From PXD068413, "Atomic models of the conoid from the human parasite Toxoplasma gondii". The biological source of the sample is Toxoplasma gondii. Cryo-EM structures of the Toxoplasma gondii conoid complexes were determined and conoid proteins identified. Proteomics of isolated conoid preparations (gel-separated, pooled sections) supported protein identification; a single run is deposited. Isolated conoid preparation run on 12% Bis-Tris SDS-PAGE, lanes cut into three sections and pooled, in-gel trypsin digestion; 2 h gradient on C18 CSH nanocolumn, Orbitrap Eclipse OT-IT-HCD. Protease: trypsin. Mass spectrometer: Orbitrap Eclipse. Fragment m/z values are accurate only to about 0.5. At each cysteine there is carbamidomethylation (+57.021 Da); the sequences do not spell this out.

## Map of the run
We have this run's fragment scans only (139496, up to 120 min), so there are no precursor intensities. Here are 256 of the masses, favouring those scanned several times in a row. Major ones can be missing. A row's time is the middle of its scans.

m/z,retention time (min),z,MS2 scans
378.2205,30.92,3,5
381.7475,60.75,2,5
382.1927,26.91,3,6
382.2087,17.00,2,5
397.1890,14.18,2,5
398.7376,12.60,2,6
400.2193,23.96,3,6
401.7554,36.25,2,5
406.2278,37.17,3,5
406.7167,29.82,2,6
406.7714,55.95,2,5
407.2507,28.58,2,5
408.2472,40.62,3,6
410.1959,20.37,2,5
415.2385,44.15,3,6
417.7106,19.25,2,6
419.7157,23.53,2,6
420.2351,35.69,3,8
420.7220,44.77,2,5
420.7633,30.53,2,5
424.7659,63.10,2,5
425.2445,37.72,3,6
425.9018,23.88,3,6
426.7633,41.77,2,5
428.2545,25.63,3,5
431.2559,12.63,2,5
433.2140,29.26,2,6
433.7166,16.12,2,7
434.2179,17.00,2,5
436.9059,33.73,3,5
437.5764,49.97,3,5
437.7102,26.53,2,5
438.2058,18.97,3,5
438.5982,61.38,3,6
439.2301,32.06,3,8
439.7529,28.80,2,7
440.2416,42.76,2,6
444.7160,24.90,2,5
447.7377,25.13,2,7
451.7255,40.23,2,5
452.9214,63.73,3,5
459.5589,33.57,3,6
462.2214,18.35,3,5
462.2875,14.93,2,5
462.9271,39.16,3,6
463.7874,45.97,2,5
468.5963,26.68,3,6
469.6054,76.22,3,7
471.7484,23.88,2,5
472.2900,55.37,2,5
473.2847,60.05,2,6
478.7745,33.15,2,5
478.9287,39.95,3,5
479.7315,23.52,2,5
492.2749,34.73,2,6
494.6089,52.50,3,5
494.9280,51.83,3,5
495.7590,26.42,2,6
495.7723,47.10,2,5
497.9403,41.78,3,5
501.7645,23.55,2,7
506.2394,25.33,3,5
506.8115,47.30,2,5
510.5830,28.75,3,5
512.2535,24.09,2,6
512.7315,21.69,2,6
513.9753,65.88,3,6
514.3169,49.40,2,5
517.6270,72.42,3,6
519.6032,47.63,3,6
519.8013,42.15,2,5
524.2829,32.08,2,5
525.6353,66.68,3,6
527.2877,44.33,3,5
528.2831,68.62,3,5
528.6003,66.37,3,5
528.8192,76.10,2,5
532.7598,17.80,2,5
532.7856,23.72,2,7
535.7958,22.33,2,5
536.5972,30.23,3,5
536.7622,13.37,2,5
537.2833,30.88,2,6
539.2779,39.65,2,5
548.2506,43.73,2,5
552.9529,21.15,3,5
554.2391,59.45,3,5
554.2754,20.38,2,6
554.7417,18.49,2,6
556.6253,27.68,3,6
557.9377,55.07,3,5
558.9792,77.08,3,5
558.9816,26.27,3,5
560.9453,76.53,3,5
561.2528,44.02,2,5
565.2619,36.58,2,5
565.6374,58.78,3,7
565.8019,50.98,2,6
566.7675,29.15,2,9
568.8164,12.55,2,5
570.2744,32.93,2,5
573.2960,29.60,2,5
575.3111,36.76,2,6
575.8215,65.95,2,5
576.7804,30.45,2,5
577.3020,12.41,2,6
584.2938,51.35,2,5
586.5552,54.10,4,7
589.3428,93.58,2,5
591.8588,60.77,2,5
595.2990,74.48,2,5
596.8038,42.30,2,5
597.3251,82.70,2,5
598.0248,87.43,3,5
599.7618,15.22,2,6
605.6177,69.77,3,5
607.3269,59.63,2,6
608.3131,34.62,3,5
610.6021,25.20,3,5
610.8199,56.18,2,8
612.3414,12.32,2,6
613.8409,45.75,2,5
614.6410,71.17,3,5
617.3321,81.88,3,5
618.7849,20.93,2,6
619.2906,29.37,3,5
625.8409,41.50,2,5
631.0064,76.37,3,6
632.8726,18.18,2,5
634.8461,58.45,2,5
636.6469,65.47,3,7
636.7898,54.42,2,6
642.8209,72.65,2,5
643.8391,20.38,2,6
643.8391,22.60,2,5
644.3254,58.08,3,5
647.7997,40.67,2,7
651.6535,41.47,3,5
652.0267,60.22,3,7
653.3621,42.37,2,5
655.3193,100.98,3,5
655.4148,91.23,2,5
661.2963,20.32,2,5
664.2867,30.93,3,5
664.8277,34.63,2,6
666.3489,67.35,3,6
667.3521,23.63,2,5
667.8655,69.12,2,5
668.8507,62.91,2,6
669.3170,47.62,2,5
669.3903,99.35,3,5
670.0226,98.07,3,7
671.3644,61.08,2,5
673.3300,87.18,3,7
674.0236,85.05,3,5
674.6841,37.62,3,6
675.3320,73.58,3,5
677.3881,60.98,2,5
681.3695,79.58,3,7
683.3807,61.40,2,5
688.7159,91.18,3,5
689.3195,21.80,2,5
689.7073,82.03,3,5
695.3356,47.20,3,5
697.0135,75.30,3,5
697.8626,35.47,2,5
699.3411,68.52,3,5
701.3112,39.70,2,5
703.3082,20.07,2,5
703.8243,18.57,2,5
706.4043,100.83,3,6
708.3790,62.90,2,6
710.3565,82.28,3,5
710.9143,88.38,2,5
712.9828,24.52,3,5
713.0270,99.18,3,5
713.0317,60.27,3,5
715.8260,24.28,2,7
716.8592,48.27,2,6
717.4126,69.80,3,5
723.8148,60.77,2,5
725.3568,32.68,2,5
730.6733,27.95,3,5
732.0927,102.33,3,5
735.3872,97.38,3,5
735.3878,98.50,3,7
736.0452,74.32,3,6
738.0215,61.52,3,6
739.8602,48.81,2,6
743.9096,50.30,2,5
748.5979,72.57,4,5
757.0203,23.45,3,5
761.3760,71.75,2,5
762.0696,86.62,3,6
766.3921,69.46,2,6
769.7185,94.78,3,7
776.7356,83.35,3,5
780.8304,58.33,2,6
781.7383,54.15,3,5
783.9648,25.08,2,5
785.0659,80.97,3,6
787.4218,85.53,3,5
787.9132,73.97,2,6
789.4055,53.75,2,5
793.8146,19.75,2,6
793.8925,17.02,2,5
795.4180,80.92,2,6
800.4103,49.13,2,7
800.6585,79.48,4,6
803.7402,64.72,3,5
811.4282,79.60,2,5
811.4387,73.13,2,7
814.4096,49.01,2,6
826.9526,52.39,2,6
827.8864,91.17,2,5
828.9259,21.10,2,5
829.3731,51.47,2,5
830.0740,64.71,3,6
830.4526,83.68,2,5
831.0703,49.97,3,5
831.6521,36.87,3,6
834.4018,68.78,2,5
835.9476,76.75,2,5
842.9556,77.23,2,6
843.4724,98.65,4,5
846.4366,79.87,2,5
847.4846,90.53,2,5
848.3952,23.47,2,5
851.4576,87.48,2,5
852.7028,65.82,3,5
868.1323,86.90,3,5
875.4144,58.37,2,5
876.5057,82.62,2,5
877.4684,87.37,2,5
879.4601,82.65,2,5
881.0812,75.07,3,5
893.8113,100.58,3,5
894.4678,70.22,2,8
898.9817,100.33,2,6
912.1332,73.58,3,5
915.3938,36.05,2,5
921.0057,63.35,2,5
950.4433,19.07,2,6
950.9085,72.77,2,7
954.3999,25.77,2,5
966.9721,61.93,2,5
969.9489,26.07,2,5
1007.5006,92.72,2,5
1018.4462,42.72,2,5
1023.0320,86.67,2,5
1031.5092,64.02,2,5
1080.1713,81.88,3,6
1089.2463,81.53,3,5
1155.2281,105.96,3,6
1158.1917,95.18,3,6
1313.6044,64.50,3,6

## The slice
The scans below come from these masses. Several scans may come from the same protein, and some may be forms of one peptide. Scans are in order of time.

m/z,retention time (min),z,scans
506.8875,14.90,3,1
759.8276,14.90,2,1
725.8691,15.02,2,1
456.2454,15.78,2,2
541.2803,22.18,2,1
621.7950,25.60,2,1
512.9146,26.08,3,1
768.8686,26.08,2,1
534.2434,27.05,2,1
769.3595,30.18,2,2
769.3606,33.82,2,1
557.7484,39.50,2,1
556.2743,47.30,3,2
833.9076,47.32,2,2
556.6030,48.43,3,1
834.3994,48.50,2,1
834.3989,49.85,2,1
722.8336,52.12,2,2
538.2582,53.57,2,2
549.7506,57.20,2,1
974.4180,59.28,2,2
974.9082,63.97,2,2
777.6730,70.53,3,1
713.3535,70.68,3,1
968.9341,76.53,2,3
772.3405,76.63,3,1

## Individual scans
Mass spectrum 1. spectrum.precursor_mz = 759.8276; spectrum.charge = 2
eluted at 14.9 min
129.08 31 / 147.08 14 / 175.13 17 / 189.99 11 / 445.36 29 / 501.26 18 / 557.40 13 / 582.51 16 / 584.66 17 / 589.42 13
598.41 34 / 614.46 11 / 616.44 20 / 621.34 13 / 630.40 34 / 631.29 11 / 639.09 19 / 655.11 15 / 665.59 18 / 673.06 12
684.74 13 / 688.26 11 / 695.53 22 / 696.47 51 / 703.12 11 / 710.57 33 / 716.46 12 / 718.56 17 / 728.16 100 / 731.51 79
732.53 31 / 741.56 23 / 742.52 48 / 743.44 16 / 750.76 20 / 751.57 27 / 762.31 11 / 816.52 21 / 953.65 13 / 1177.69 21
Putative IDs:
1. [+42.0106]-M[+15.9949]ESCHAYHGQIK [99%]
Source protein: Membrane occupation and recognition nexus protein MORN1 (MORN1, A0A125YJY8)
Peak annotations:
147.08,y1
445.36,y4
582.51,y5
816.52,y7
953.65,y8
665.59,y11^2+
189.99,b1
703.12,b5
630.40,b10^2+
129.08,y1-18
557.40,y9^2+ or b9-18^2+
750.76,p-18^2+

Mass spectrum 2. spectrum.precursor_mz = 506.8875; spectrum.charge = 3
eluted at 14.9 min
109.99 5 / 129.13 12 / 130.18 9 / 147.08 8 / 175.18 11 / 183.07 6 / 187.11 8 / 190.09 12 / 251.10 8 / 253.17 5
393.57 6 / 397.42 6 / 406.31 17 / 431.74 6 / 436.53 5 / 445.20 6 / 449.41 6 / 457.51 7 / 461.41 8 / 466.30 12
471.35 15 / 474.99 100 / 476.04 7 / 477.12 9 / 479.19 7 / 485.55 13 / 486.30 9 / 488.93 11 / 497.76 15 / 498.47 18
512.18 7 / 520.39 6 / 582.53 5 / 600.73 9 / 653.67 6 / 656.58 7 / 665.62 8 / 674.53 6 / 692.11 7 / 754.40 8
Same neutral mass as scan 1, in a different charge state and at about the same time. Recurring here: that scan's b1, y1, y4, y5 and y11^2+.
Putative IDs:
1. [+42.0106]-M[+15.9949]ESCHAYHGQIK [99%]
Source protein: Membrane occupation and recognition nexus protein MORN1 (MORN1, A0A125YJY8)
Peak annotations:
147.08,y1
445.20,y4
582.53,y5
477.12,y8^2+
600.73,y10^2+
665.62,y11^2+
190.09,b1
406.31,b3
129.13,y1-18
109.99,imm(H)

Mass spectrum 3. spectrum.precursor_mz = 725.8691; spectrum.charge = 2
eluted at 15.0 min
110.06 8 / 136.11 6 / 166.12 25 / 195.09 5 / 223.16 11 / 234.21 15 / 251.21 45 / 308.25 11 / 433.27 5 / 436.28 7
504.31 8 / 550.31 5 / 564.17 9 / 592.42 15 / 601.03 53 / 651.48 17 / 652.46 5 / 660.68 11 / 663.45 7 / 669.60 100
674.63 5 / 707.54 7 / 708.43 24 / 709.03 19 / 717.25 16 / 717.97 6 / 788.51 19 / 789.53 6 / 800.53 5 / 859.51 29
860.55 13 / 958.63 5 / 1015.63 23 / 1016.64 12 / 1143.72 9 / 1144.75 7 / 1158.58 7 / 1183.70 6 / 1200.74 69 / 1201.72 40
Putative IDs:
1. IHGQGVAHFASGNR [99%]
Source protein: Membrane occupation and recognition nexus protein MORN1 (MORN1, A0A125YJY8)
Peak annotations:
433.27,y4
504.31,y5
651.48,y6
788.51,y7
859.51,y8
958.63,y9
1015.63,y10
1143.72,y11
1200.74,y12
601.03,y12^2+
669.60,y13^2+
251.21,b2
308.25,b3
436.28,b4
592.42,b6
663.45,b7
800.53,b8
1183.70,y12-17
234.21,b2-17
223.16,a2
717.25,p-18^2+
110.06,imm(H)
652.46,y6 isotope
789.53,y7 isotope
860.55,y8 isotope
1016.64,y10 isotope
1201.72,y12 isotope

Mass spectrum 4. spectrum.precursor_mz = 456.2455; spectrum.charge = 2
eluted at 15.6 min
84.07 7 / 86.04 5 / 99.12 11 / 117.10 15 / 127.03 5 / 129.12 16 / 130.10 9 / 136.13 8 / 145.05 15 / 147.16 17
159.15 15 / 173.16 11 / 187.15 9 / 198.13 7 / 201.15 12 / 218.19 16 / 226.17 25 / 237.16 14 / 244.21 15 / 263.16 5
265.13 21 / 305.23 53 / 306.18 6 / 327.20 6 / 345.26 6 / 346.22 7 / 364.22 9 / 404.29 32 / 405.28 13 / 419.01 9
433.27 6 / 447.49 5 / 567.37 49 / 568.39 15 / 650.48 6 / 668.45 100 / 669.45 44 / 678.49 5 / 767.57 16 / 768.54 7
Putative IDs:
1. GSVTYVSAK [99%]
Source protein: Membrane occupation and recognition nexus protein MORN1 (MORN1, A0A125YJY8)
Peak annotations:
147.16,y1
218.19,y2
305.23,y3
404.29,y4
567.37,y5
668.45,y6
767.57,y7
145.05,b2
244.21,b3
345.26,b4
129.12,y1-18
201.15,y2-17
650.48,y6-18
127.03,b2-18
226.17,b3-18
327.20,b4-18
117.10,a2
447.49,p-18^2+
136.13,imm(Y)
568.39,y5 isotope
669.45,y6 isotope
768.54,y7 isotope

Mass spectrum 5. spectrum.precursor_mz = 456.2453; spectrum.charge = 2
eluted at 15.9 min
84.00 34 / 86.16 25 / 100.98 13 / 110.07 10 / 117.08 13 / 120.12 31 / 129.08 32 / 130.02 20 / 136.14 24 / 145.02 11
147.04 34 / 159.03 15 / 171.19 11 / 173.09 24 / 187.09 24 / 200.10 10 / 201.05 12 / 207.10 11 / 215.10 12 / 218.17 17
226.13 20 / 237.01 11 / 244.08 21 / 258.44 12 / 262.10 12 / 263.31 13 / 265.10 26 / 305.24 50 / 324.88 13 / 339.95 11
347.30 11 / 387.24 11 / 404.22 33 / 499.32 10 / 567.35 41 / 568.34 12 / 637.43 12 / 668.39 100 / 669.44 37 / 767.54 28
The same precursor as scan 4 and at about the same time. Recurring here: that scan's b3, y1, y2, y3, y4, y5, y6 and y7.
Putative IDs:
1. GSVTYVSAK [99%]
Source protein: Membrane occupation and recognition nexus protein MORN1 (MORN1, A0A125YJY8)
Peak annotations:
147.04,y1
218.17,y2
305.24,y3
404.22,y4
567.35,y5
668.39,y6
767.54,y7
145.02,b2
244.08,b3
129.08,y1-18
200.10,y2-18
387.24,y4-17
226.13,b3-18
117.08,a2
136.14,imm(Y)
568.34,y5 isotope
669.44,y6 isotope

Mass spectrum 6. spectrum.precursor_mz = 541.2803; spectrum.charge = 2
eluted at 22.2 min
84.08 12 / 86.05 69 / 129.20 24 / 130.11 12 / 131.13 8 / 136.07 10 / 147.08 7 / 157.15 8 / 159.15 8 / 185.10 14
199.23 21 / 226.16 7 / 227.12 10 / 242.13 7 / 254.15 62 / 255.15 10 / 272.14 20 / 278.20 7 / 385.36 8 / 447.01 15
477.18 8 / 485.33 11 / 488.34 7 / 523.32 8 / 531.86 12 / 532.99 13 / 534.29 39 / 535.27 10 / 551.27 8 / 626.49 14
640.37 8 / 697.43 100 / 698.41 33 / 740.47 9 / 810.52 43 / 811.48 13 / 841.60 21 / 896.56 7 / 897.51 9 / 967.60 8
Putative IDs:
1. GTLIYSGNEK [99%]
Source protein: Membrane occupation and recognition nexus protein MORN1 (MORN1, A0A125YJY8)
Peak annotations:
147.08,y1
447.01,y4
534.29,y5
697.43,y6
810.52,y7
159.15,b2
272.14,b3
385.36,b4
129.20,y1-18
254.15,b3-18
86.05,imm(L/I)
136.07,imm(Y)
535.27,y5 isotope
698.41,y6 isotope
811.48,y7 isotope

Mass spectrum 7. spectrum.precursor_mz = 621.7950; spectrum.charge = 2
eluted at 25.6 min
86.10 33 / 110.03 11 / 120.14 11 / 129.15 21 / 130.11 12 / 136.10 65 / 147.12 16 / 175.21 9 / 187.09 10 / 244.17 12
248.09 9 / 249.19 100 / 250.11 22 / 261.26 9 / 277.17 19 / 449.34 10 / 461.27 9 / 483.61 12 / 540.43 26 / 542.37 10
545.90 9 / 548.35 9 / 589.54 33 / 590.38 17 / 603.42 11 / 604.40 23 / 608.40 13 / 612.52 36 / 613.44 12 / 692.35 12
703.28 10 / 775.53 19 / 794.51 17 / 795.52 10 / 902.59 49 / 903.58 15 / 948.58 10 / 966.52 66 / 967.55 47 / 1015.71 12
Putative IDs:
1. YIGDWM[+15.9949]DAKK [99%]
Source protein: Membrane occupation and recognition nexus protein MORN1 (MORN1, A0A125YJY8)
Peak annotations:
147.12,y1
461.27,y4
608.40,y5
794.51,y6
966.52,y8
277.17,b2
449.34,b4
129.15,y1-18
948.58,y8-18
249.19,a2
612.52,p-18^2+
86.10,imm(L/I)
795.52,y6 isotope
967.55,y8 isotope

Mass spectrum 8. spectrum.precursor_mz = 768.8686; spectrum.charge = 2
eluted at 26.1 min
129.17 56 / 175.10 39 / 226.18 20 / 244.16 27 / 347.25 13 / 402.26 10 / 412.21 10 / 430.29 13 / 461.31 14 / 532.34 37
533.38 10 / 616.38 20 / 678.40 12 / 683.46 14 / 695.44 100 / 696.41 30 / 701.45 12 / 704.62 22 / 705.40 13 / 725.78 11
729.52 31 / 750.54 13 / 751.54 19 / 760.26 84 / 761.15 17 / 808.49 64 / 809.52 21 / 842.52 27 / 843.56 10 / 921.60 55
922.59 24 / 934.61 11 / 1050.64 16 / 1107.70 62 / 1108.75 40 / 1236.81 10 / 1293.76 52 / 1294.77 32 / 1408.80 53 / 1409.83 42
Putative IDs:
1. KDGEGELIYANGDR [99%]
Source protein: Membrane occupation and recognition nexus protein MORN1 (MORN1, A0A125YJY8)
Peak annotations:
175.10,y1
347.25,y3
461.31,y4
532.34,y5
695.44,y6
808.49,y7
921.60,y8
1050.64,y9
1107.70,y10
1236.81,y11
1293.76,y12
1408.80,y13
244.16,b2
430.29,b4
616.38,b6
729.52,b7
842.52,b8
678.40,y6-17
226.18,b2-18
412.21,b4-18
402.26,a4
701.45,a7
760.26,p-18^2+
533.38,y5 isotope
696.41,y6 isotope
809.52,y7 isotope
843.56,b8 isotope
922.59,y8 isotope
1108.75,y10 isotope
1294.77,y12 isotope
1409.83,y13 isotope

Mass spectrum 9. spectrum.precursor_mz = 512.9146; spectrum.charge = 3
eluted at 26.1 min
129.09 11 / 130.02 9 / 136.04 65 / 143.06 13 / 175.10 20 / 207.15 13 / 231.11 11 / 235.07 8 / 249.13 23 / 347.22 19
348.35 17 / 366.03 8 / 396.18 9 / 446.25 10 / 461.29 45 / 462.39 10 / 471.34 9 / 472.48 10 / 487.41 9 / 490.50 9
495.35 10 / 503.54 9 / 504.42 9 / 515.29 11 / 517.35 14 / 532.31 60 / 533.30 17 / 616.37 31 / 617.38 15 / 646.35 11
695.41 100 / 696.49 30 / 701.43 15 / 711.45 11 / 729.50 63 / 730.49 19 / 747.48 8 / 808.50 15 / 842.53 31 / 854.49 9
Same neutral mass as scan 8, at another charge and at about the same time. Shared peaks include that scan's b7, b8, y1, y3, y4, y5, y6 and y7.
Putative IDs:
1. KDGEGELIYANGDR [99%]
Source protein: Membrane occupation and recognition nexus protein MORN1 (MORN1, A0A125YJY8)
Peak annotations:
175.10,y1
347.22,y3
461.29,y4
532.31,y5
695.41,y6
808.50,y7
487.41,b5
616.37,b6
729.50,b7
842.53,b8
503.54,b9^2+
515.29,y5-17
711.45,b7-18
136.04,imm(Y)
462.39,y4 isotope
533.30,y5 isotope
617.38,b6 isotope
696.49,y6 isotope
730.49,b7 isotope

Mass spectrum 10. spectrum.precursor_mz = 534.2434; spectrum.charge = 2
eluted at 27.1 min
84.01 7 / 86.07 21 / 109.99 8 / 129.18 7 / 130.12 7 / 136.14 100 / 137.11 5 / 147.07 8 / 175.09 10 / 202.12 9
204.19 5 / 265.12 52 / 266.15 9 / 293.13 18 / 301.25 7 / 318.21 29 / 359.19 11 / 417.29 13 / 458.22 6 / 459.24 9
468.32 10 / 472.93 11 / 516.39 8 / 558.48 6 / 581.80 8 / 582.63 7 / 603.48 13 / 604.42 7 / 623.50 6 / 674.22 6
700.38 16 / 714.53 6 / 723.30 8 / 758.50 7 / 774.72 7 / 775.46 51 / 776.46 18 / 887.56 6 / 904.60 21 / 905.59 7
Putative IDs:
1. YEGDWVNGK [99%]
Source protein: Membrane occupation and recognition nexus protein MORN1 (MORN1, A0A125YJY8)
Peak annotations:
147.07,y1
204.19,y2
318.21,y3
417.29,y4
603.48,y5
775.46,y7
904.60,y8
293.13,b2
129.18,y1-18
301.25,y3-17
700.38,y6-18
758.50,y7-17
887.56,y8-17
265.12,a2
776.46,y7 isotope
905.59,y8 isotope

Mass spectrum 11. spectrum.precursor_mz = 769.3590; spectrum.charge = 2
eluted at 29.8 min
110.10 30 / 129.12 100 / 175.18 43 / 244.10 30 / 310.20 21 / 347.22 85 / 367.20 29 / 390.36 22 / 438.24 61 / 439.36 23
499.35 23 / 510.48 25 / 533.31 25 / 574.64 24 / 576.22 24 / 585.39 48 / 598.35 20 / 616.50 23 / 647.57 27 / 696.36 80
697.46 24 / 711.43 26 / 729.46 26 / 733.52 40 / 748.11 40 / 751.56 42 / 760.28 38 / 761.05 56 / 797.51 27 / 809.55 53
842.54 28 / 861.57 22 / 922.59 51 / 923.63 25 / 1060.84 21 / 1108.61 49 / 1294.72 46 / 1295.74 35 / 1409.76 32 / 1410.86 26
Compared with scan 8, the neutral mass is about 0.98 Da heavier. Shared peaks include that scan's b2, b6, b7, b8, y1 and y3.
Putative IDs:
1. KDGEGELIYAN[+0.9840]GDR [98%]
Source protein: Membrane occupation and recognition nexus protein MORN1 (MORN1, A0A125YJY8)
Peak annotations:
175.18,y1
347.22,y3
533.31,y5
696.36,y6
809.55,y7
922.59,y8
1108.61,y10
1294.72,y12
1409.76,y13
244.10,b2
616.50,b6
729.46,b7
842.54,b8
598.35,b6-18
711.43,b7-18
760.28,p-18^2+
697.46,y6 isotope
923.63,y8 isotope
1295.74,y12 isotope
1410.86,y13 isotope

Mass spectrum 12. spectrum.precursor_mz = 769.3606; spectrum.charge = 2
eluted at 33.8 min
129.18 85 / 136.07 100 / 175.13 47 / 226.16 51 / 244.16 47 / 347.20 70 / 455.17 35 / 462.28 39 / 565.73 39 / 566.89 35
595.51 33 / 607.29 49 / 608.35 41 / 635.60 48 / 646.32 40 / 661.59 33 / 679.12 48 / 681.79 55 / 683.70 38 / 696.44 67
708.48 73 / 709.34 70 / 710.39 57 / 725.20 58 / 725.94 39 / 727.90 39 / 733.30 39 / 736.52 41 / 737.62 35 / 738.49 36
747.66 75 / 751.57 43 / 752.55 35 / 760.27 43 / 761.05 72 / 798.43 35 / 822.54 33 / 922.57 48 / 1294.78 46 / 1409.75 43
Same precursor as scan 11, but 4 min later. The peaks in common include scan 11's b2, y1, y3, y6, y8, y12 and y13.
Putative IDs:
1. KDGEGELIYAN[+0.9840]GDR [98%]
Source protein: Membrane occupation and recognition nexus protein MORN1 (MORN1, A0A125YJY8)
Peak annotations:
175.13,y1
347.20,y3
462.28,y4
696.44,y6
922.57,y8
1294.78,y12
1409.75,y13
244.16,b2
226.16,b2-18
760.27,p-18^2+
136.07,imm(Y)

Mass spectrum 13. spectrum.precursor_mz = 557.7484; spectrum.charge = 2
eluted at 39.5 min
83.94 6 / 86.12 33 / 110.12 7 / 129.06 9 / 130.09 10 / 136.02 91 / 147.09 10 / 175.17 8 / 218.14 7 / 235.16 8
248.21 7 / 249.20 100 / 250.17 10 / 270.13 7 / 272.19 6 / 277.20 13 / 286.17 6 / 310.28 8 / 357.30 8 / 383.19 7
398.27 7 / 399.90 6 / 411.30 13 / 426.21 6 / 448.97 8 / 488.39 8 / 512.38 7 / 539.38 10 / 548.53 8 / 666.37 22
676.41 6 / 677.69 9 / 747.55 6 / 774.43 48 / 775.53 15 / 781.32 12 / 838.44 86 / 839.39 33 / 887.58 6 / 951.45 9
Against scan 7, this peptide measures about 128.09 Da lighter. Recurring here: scan 7's b2 and y1. Shifted by that mass: that scan's y6 to 666.37 (y5 here), y8 to 838.44 (y7 here).
Putative IDs:
1. YIGDWM[+15.9949]DAK [99%]
Source protein: Membrane occupation and recognition nexus protein MORN1 (MORN1, A0A125YJY8)
Peak annotations:
147.09,y1
218.14,y2
666.37,y5
781.32,y6
838.44,y7
951.45,y8
277.20,b2
129.06,y1-18
130.09,y1-17
249.20,a2
86.12,imm(L/I)
839.39,y7 isotope

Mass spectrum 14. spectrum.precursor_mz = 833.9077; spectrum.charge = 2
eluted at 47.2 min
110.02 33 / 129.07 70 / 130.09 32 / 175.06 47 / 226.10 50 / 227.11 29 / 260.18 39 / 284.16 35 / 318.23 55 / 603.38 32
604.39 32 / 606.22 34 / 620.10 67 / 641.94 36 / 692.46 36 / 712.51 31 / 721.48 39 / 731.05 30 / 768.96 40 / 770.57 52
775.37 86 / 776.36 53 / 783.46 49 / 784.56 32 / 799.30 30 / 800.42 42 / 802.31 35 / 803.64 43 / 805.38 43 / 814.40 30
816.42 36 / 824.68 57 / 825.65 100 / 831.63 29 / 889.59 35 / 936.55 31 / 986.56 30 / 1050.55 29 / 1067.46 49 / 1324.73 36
Against scan 10, this peptide measures about 599.33 Da heavier. The peaks in common include that scan's y3, y5 and y7.
Putative IDs:
1. GSVVEKYEGDWVNGK [99%]
Source protein: Membrane occupation and recognition nexus protein MORN1 (MORN1, A0A125YJY8)
Peak annotations:
318.23,y3
603.38,y5
775.37,y7
1067.46,y9
1324.73,y11
712.51,y12^2+
805.38,y14^2+
129.07,y1-18
1050.55,y9-17
226.10,b3-18
824.68,p-18^2+
776.36,y7 isotope

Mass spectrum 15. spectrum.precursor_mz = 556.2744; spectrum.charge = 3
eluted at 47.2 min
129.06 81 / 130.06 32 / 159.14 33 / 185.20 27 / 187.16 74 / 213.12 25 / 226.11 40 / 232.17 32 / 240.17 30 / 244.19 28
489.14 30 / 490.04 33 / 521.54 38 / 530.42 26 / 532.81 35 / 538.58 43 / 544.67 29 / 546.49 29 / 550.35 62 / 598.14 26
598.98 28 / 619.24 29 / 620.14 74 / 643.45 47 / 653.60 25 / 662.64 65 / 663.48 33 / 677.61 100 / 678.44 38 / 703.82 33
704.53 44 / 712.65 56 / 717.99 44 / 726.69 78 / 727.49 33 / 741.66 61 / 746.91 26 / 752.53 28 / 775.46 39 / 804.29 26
Putative IDs:
1. GSVVEKYEGDWVNGK [99%]
Source protein: Membrane occupation and recognition nexus protein MORN1 (MORN1, A0A125YJY8)
Peak annotations:
775.46,y7
598.14,y10^2+
662.64,y11^2+
712.65,y12^2+
244.19,b3
532.81,b10^2+
129.06,y1-18
550.35,p-18^3+
159.14,imm(W)

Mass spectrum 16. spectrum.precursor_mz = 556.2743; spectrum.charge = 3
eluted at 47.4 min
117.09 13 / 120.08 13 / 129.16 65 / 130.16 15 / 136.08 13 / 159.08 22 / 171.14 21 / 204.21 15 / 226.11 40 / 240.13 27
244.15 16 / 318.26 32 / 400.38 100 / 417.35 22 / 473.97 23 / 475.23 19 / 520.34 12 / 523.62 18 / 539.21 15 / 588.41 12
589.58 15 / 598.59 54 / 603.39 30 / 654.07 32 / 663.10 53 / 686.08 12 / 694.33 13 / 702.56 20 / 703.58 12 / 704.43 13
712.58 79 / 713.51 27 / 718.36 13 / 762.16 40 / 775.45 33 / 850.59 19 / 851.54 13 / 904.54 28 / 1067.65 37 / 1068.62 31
The same neutral mass as scan 14, at another charge and at about the same time. Shared peaks include that scan's y3, y5, y7, y9 and y12^2+.
Putative IDs:
1. GSVVEKYEGDWVNGK [99%]
Source protein: Membrane occupation and recognition nexus protein MORN1 (MORN1, A0A125YJY8)
Peak annotations:
204.21,y2
318.26,y3
417.35,y4
603.39,y5
718.36,y6
775.45,y7
904.54,y8
1067.65,y9
598.59,y10^2+
663.10,y11^2+
712.58,y12^2+
762.16,y13^2+
244.15,b3
475.23,b9^2+
129.16,y1-18
589.58,y10-18^2+
654.07,y11-18^2+
226.11,b3-18
117.09,a2
136.08,imm(Y)
159.08,imm(W)
1068.62,y9 isotope

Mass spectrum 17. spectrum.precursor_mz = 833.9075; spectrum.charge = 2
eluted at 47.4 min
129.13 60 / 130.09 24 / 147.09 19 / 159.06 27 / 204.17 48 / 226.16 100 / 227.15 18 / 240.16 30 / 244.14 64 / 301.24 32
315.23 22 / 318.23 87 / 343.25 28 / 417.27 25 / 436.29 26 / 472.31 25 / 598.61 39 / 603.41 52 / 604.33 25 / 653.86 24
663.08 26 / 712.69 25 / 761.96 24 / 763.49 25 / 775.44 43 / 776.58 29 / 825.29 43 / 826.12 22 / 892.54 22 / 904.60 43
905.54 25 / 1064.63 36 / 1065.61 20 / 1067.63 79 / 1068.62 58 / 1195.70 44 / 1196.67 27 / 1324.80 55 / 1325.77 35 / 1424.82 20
The same precursor as scan 14 and at about the same time. Recurring here: scan 14's y3, y5, y7, y9, y11 and y12^2+.
Putative IDs:
1. GSVVEKYEGDWVNGK [99%]
Source protein: Membrane occupation and recognition nexus protein MORN1 (MORN1, A0A125YJY8)
Peak annotations:
147.09,y1
204.17,y2
318.23,y3
417.27,y4
603.41,y5
775.44,y7
904.60,y8
1067.63,y9
1195.70,y10
598.61,y10^2+
1324.80,y11
663.08,y11^2+
712.69,y12^2+
761.96,y13^2+
244.14,b3
343.25,b4
472.31,b5
763.49,b7
892.54,b8
1064.63,b10
129.13,y1-18
301.24,y3-17
653.86,y11-18^2+
226.16,b3-18
315.23,a4
825.29,p-18^2+
159.06,imm(W)
604.33,y5 isotope
905.54,y8 isotope
1065.61,b10 isotope
1068.62,y9 isotope
1196.67,y10 isotope
1325.77,y11 isotope

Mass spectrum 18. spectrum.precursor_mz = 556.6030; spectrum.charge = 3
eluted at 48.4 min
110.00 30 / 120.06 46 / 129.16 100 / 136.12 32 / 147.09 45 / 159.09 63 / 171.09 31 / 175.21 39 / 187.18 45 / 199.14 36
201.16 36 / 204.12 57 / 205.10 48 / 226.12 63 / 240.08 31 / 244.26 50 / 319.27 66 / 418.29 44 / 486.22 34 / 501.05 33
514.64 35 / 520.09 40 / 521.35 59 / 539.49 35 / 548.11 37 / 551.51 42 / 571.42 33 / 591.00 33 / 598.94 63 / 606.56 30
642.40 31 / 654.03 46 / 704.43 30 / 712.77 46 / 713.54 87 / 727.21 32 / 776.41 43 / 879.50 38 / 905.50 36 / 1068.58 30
Compared with scan 16, this peptide measures about 0.99 Da heavier. Shared peaks include scan 16's b3, y2, y10^2+ and y12^2+.
Putative IDs:
1. GSVVEKYEGDWVN[+0.9840]GK [95%]
Source protein: Membrane occupation and recognition nexus protein MORN1 (MORN1, A0A125YJY8)
Peak annotations:
147.09,y1
204.12,y2
319.27,y3
418.29,y4
776.41,y7
905.50,y8
1068.58,y9
598.94,y10^2+
712.77,y12^2+
244.26,b3
129.16,y1-18
136.12,imm(Y)
159.09,imm(W)

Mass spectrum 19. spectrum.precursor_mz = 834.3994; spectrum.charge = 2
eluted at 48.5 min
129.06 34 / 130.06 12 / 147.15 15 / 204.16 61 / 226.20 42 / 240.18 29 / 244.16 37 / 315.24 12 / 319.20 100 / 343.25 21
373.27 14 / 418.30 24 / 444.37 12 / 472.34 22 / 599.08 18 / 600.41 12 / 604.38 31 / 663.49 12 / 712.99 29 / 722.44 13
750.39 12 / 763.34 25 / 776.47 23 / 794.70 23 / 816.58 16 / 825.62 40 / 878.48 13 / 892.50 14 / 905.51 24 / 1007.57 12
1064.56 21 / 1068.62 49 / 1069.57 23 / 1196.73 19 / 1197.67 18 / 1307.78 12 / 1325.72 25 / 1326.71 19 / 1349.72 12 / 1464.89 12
Same neutral mass as scan 18, at another charge and at about the same time. The peaks in common include that scan's y2, y3, y4, y7, y8, y9, y10^2+ and y12^2+.
Putative IDs:
1. GSVVEKYEGDWVN[+0.9840]GK [99%]
Source protein: Membrane occupation and recognition nexus protein MORN1 (MORN1, A0A125YJY8)
Peak annotations:
147.15,y1
204.16,y2
319.20,y3
418.30,y4
604.38,y5
776.47,y7
905.51,y8
1068.62,y9
1196.73,y10
599.08,y10^2+
1325.72,y11
663.49,y11^2+
712.99,y12^2+
244.16,b3
343.25,b4
472.34,b5
600.41,b6
763.34,b7
892.50,b8
1064.56,b10
1349.72,b12
129.06,y1-18
226.20,b3-18
315.24,a4
444.37,a5 or y8-18^2+
825.62,p-18^2+
1069.57,y9 isotope
1197.67,y10 isotope
1326.71,y11 isotope

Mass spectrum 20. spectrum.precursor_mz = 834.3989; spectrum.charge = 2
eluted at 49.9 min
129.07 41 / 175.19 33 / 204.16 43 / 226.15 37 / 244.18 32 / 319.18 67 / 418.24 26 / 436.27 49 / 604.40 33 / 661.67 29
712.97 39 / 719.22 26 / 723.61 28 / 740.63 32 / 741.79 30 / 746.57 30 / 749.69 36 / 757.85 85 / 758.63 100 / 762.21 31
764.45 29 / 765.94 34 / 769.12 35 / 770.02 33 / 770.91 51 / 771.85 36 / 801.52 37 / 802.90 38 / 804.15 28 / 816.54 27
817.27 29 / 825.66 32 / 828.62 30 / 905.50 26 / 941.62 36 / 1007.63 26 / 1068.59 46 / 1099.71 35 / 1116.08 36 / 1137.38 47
The same precursor as scan 19. Shared peaks include scan 19's b3, y2, y3, y4, y5, y8, y9 and y12^2+.
Putative IDs:
1. GSVVEKYEGDWVN[+0.9840]GK [99%]
Source protein: Membrane occupation and recognition nexus protein MORN1 (MORN1, A0A125YJY8)
Peak annotations:
204.16,y2
319.18,y3
418.24,y4
604.40,y5
719.22,y6
905.50,y8
1068.59,y9
712.97,y12^2+
244.18,b3
129.07,y1-18
226.15,b3-18
825.66,p-18^2+

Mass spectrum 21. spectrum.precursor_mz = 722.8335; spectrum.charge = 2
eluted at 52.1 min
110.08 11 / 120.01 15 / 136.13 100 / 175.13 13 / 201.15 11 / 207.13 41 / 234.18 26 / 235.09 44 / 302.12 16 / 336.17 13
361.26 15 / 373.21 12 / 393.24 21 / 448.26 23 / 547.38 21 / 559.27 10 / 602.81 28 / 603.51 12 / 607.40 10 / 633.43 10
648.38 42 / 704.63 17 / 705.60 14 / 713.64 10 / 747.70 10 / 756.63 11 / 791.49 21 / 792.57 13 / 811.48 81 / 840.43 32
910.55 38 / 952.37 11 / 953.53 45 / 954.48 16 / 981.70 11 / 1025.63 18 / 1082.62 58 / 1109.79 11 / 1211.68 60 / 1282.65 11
Putative IDs:
1. DGYGVLTYQN[+0.9840]GEK [70%]
Source protein: Membrane occupation and recognition nexus protein MORN1 (MORN1, A0A125YJY8), if the peptide is right
Peak annotations:
448.26,y4
840.43,y7
953.53,y8
1109.79,y10
336.17,b3
393.24,b4
559.27,y5-17
361.26,y6-18^2+
713.64,p-18^2+
136.13,imm(Y)
954.48,y8 isotope

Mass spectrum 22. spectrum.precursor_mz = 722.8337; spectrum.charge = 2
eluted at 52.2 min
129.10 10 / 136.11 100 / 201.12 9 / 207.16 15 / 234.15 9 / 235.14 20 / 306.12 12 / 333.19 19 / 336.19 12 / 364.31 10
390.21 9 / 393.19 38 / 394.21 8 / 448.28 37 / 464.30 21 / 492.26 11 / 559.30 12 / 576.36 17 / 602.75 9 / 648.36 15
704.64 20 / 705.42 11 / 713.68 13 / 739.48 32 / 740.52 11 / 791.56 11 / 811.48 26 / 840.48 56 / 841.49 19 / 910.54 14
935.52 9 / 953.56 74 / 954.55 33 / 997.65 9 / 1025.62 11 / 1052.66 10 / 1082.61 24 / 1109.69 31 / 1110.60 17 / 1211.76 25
Putative IDs:
1. DGYGVLTYQN[+0.9840]GEK [98%]
Source protein: Membrane occupation and recognition nexus protein MORN1 (MORN1, A0A125YJY8)
Peak annotations:
333.19,y3
448.28,y4
576.36,y5
739.48,y6
840.48,y7
953.56,y8
1052.66,y9
1109.69,y10
336.19,b3
393.19,b4
492.26,b5
997.65,b9
129.10,y1-18
559.30,y5-17
935.52,y8-18
464.30,a5
136.11,imm(Y)
394.21,b4 isotope
740.52,y6 isotope
841.49,y7 isotope
954.55,y8 isotope
1110.60,y10 isotope

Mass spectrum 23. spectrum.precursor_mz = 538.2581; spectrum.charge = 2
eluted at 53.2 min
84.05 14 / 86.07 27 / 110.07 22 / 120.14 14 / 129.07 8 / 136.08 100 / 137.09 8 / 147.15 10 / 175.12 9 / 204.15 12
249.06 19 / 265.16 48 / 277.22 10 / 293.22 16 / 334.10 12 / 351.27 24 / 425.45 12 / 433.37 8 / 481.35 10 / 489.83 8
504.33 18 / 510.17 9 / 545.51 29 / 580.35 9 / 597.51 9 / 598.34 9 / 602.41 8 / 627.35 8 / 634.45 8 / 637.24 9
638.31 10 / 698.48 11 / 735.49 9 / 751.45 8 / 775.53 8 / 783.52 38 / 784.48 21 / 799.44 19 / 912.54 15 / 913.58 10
Putative IDs:
1. YEGEFVFGK [99%]
Source protein: Membrane occupation and recognition nexus protein MORN1 (MORN1, A0A125YJY8)
Peak annotations:
147.15,y1
204.15,y2
351.27,y3
597.51,y5
783.52,y7
912.54,y8
293.22,b2
129.07,y1-18
580.35,y5-17
265.16,a2
120.14,imm(F)
784.48,y7 isotope
913.58,y8 isotope

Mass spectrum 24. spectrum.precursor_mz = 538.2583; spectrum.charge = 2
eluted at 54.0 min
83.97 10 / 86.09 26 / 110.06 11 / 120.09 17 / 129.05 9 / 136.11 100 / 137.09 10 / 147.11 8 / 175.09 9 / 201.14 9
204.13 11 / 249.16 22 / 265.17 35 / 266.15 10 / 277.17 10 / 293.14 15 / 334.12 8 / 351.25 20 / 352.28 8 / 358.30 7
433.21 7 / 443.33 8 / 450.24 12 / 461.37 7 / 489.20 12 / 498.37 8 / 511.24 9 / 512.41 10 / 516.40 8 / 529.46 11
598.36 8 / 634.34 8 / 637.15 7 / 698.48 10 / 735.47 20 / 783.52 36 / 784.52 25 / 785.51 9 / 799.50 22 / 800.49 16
Same precursor as scan 23. The peaks in common include that scan's b2, y1, y2, y3 and y7.
Putative IDs:
1. YEGEFVFGK [99%]
Source protein: Membrane occupation and recognition nexus protein MORN1 (MORN1, A0A125YJY8)
Peak annotations:
147.11,y1
204.13,y2
351.25,y3
450.24,y4
783.52,y7
293.14,b2
129.05,y1-18
334.12,y3-17
433.21,y4-17
461.37,b4-18
265.17,a2
529.46,p-18^2+
120.09,imm(F)

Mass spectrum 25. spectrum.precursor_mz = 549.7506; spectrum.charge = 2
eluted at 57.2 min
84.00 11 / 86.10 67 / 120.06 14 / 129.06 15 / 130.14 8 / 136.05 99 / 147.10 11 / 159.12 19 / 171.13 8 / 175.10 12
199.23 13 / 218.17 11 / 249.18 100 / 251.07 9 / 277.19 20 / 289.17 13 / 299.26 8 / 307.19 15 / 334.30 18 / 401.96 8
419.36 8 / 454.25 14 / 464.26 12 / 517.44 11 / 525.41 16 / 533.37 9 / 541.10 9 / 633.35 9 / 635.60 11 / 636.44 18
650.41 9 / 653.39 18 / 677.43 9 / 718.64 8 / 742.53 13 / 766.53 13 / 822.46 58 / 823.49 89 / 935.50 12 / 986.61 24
Relative to scan 13, this peptide measures about 16.00 Da lighter. Recurring here: scan 13's b2, y1 and y2. Shifted by that mass: that scan's y5 to 650.41, y7 to 822.46, y8 to 935.50.
Putative IDs:
1. YIGDWMDAK [99%]
Source protein: Membrane occupation and recognition nexus protein MORN1 (MORN1, A0A125YJY8)
Peak annotations:
147.10,y1
218.17,y2
464.26,y4
650.41,y5
822.46,y7
935.50,y8
277.19,b2
334.30,b3
766.53,b6
633.35,y5-17
249.18,a2
541.10,p-18^2+
86.10,imm(L/I)
159.12,imm(W)

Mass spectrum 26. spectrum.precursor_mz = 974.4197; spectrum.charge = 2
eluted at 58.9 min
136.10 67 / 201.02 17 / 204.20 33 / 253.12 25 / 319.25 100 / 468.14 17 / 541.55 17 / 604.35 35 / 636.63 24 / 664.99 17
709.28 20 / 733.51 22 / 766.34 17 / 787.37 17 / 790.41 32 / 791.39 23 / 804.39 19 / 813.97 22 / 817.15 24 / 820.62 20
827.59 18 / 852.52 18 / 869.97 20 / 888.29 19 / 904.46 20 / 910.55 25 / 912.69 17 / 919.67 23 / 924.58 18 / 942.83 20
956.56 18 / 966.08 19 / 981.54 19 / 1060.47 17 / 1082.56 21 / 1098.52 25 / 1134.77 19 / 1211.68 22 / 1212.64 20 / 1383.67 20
Putative IDs:
1. LSYSNGDEYEGEWVDGK [99%]
Source protein: Membrane occupation and recognition nexus protein MORN1 (MORN1, A0A125YJY8)
Peak annotations:
204.20,y2
319.25,y3
604.35,y5
733.51,y6
790.41,y7
919.67,y8
1082.56,y9
1211.68,y10
1383.67,y12
136.10,imm(Y)
1212.64,y10 isotope

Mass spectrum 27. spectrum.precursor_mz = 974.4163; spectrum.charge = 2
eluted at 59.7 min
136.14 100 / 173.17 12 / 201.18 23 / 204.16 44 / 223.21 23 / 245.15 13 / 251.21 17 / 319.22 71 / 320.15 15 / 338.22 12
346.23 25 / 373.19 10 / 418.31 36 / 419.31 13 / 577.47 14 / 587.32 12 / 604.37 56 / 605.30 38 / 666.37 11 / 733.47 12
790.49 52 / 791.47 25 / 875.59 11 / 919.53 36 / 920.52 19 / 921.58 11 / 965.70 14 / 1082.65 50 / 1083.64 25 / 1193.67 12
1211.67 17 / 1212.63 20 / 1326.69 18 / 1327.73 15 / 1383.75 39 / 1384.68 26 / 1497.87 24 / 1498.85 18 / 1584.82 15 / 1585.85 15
Same precursor as scan 26. Recurring here: that scan's y3, y5, y6, y7, y8, y9, y10 and y12.
Putative IDs:
1. LSYSNGDEYEGEWVDGK [99%]
Source protein: Membrane occupation and recognition nexus protein MORN1 (MORN1, A0A125YJY8)
Peak annotations:
204.16,y2
319.22,y3
418.31,y4
604.37,y5
733.47,y6
790.49,y7
919.53,y8
1082.65,y9
1211.67,y10
1326.69,y11
1383.75,y12
1497.87,y13
1584.82,y14
201.18,b2
587.32,y5-17
1193.67,y10-18
346.23,b3-18
173.17,a2
965.70,p-18^2+
136.14,imm(Y)
419.31,y4 isotope
791.47,y7 isotope
920.52,y8 isotope
1083.64,y9 isotope
1327.73,y11 isotope
1384.68,y12 isotope
1498.85,y13 isotope
1585.85,y14 isotope

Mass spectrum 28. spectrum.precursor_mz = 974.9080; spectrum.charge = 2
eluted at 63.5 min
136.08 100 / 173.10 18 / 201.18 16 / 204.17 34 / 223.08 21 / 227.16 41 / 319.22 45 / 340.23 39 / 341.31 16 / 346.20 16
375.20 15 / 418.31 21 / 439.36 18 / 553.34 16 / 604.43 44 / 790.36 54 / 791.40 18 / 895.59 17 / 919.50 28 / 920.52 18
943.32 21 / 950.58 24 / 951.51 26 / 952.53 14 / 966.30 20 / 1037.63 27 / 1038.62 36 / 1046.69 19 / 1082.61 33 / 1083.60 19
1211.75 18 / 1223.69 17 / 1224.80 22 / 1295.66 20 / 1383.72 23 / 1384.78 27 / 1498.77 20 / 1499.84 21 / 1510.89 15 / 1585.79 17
Relative to scan 26, the neutral mass is about 0.98 Da heavier. Shared peaks include scan 26's y2, y3, y5, y7, y8, y9, y10 and y12.
Putative IDs:
1. LSYSN[+0.9840]GDEYEGEWVDGK [95%]
Source protein: Membrane occupation and recognition nexus protein MORN1 (MORN1, A0A125YJY8)
Peak annotations:
204.17,y2
319.22,y3
418.31,y4
604.43,y5
790.36,y7
919.50,y8
1082.61,y9
1211.75,y10
1383.72,y12
1498.77,y13
1585.79,y14
201.18,b2
346.20,b3-18
173.10,a2
966.30,p-18^2+
136.08,imm(Y)
791.40,y7 isotope
920.52,y8 isotope
1083.60,y9 isotope
1499.84,y13 isotope

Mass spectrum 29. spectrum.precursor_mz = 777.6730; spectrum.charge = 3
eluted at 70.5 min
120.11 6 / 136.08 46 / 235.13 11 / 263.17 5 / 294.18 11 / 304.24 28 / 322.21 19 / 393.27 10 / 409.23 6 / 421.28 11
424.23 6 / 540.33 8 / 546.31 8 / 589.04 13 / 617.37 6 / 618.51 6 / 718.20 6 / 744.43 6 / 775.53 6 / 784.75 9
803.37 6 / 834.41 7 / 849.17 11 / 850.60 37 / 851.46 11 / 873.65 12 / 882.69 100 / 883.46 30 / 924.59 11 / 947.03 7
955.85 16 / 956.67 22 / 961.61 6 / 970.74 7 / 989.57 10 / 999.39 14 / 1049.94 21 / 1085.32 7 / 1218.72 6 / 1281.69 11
Putative IDs:
1. GTYVFPN[+0.9840]GNVYEGEWAHDM[+15.9949]K [70%]
2. GTYVFPNGN[+0.9840]VYEGEWAHDM[+15.9949]K [20%]
These differ only in where the modification sits.
Source protein: Membrane occupation and recognition nexus protein MORN1 (MORN1, A0A125YJY8)
Peak annotations under the best match:
294.18,y2
409.23,y3
546.31,y4
617.37,y5
803.37,y6
989.57,y8
1281.69,y10
882.69,y15^2+
589.04,y15^3+
955.85,y16^2+
322.21,b3
421.28,b4
873.65,y15-18^2+
947.03,y16-18^2+
304.24,b3-18
849.17,b15-18^2+
393.27,a4
540.33,a5
120.11,imm(F)
136.08,imm(Y)

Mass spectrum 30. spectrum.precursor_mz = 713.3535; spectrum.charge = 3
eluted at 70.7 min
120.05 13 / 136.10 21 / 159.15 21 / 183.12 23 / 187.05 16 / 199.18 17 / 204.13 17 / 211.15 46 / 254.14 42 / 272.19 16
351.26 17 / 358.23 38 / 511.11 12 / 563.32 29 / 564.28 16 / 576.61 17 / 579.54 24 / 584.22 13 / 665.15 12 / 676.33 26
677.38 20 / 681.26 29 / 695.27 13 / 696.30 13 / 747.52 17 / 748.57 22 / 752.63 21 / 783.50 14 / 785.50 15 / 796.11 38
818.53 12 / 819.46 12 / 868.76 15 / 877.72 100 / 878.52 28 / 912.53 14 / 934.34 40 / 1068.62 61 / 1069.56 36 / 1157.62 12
Against scan 24, the neutral mass is about 1062.54 Da heavier. Recurring here: scan 24's y2, y3 and y7.
Putative IDs:
1. GTLIYSGNEKYEGEFVFGK [99%]
Source protein: Membrane occupation and recognition nexus protein MORN1 (MORN1, A0A125YJY8)
Peak annotations:
204.13,y2
351.26,y3
783.50,y7
912.53,y8
752.63,y13^2+
796.11,y14^2+
877.72,y15^2+
934.34,y16^2+
159.15,b2
272.19,b3
187.05,y2-17
254.14,b3-18
120.05,imm(F)
136.10,imm(Y)

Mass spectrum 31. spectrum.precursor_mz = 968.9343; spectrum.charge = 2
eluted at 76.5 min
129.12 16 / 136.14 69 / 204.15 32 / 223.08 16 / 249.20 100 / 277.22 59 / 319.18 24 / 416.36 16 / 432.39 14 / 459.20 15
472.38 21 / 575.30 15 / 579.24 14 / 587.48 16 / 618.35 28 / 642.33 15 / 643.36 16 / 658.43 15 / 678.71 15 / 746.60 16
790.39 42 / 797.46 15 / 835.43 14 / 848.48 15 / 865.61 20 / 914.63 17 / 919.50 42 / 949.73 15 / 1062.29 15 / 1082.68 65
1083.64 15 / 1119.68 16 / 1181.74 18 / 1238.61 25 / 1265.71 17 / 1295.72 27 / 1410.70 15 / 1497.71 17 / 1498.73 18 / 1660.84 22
Putative IDs:
1. YIYSDGGVYEGDWIDGK [99%]
Source protein: Membrane occupation and recognition nexus protein MORN1 (MORN1, A0A125YJY8)
Peak annotations:
204.15,y2
319.18,y3
432.39,y4
618.35,y5
790.39,y7
919.50,y8
1082.68,y9
1181.74,y10
1238.61,y11
1295.72,y12
1410.70,y13
1497.71,y14
1660.84,y15
277.22,b2
642.33,b5
129.12,y1-18
249.20,a2
1083.64,y9 isotope
1498.73,y14 isotope

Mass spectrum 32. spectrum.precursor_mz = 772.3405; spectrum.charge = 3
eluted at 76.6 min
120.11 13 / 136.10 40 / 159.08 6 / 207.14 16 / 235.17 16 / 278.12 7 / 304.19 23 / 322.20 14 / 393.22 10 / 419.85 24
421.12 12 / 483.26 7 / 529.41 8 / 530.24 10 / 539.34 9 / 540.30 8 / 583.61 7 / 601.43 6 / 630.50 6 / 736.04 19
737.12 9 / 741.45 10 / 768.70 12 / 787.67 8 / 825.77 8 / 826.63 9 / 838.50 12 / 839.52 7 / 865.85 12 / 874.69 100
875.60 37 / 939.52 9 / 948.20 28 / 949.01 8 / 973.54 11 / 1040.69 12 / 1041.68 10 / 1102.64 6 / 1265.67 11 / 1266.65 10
Putative IDs:
1. GTYVFPN[+0.9840]GNVYEGEWAHDMK [65%]
2. GTYVFPNGN[+0.9840]VYEGEWAHDMK [25%]
These differ only in where the modification sits.
Source protein: Membrane occupation and recognition nexus protein MORN1 (MORN1, A0A125YJY8)
Peak annotations under the best match:
278.12,y2
393.22,y3
530.24,y4
601.43,y5
973.54,y8
1102.64,y9
1265.67,y10
768.70,y13^2+
825.77,y14^2+
874.69,y15^2+
583.61,y15^3+
948.20,y16^2+
322.20,b3
421.12,b4
304.19,b3-18
120.11,imm(F)
136.10,imm(Y)
1266.65,y10 isotope

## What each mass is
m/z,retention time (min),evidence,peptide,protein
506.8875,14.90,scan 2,[+42.0106]-M[+15.9949]ESCHAYHGQIK,MORN1
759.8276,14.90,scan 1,[+42.0106]-M[+15.9949]ESCHAYHGQIK,MORN1
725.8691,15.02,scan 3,IHGQGVAHFASGNR,MORN1
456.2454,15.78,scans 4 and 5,GSVTYVSAK,MORN1
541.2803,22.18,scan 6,GTLIYSGNEK,MORN1
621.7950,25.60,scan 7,YIGDWM[+15.9949]DAKK,MORN1
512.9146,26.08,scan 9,KDGEGELIYANGDR,MORN1
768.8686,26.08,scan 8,KDGEGELIYANGDR,MORN1
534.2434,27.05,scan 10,YEGDWVNGK,MORN1
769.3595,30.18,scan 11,KDGEGELIYAN[+0.9840]GDR,MORN1
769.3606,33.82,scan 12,KDGEGELIYAN[+0.9840]GDR,MORN1
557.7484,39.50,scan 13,YIGDWM[+15.9949]DAK,MORN1
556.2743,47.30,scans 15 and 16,GSVVEKYEGDWVNGK,MORN1
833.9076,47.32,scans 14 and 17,GSVVEKYEGDWVNGK,MORN1
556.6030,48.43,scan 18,GSVVEKYEGDWVN[+0.9840]GK,MORN1
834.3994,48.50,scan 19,GSVVEKYEGDWVN[+0.9840]GK,MORN1
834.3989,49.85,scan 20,GSVVEKYEGDWVN[+0.9840]GK,MORN1
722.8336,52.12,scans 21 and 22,DGYGVLTYQN[+0.9840]GEK,MORN1
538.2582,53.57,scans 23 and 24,YEGEFVFGK,MORN1
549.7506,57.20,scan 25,YIGDWMDAK,MORN1
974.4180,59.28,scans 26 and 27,LSYSNGDEYEGEWVDGK,MORN1
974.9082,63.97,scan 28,LSYSN[+0.9840]GDEYEGEWVDGK,MORN1
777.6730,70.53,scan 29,GTYVFPN[+0.9840]GNVYEGEWAHDM[+15.9949]K (site uncertain),MORN1
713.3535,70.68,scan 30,GTLIYSGNEKYEGEFVFGK,MORN1
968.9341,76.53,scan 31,YIYSDGGVYEGDWIDGK,MORN1
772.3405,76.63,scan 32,GTYVFPN[+0.9840]GNVYEGEWAHDMK (site uncertain),MORN1

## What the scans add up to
- Scans 1, 2, 3, 4, 5, 6, 7, 8, 9, 10, 11, 12, 13, 14, 15, 16, 17, 18, 19, 20, 22, 23, 24, 25, 26, 27, 28, 29, 30, 31 and 32: 15 peptides of Membrane occupation and recognition nexus protein MORN1 (MORN1, A0A125YJY8). These scans cover residues 1-12, 20-38, 62-75, 91-107, 135-158, 165-181, 186-218 and 242-264 of its 363 residues. Scan 21 may belong here too.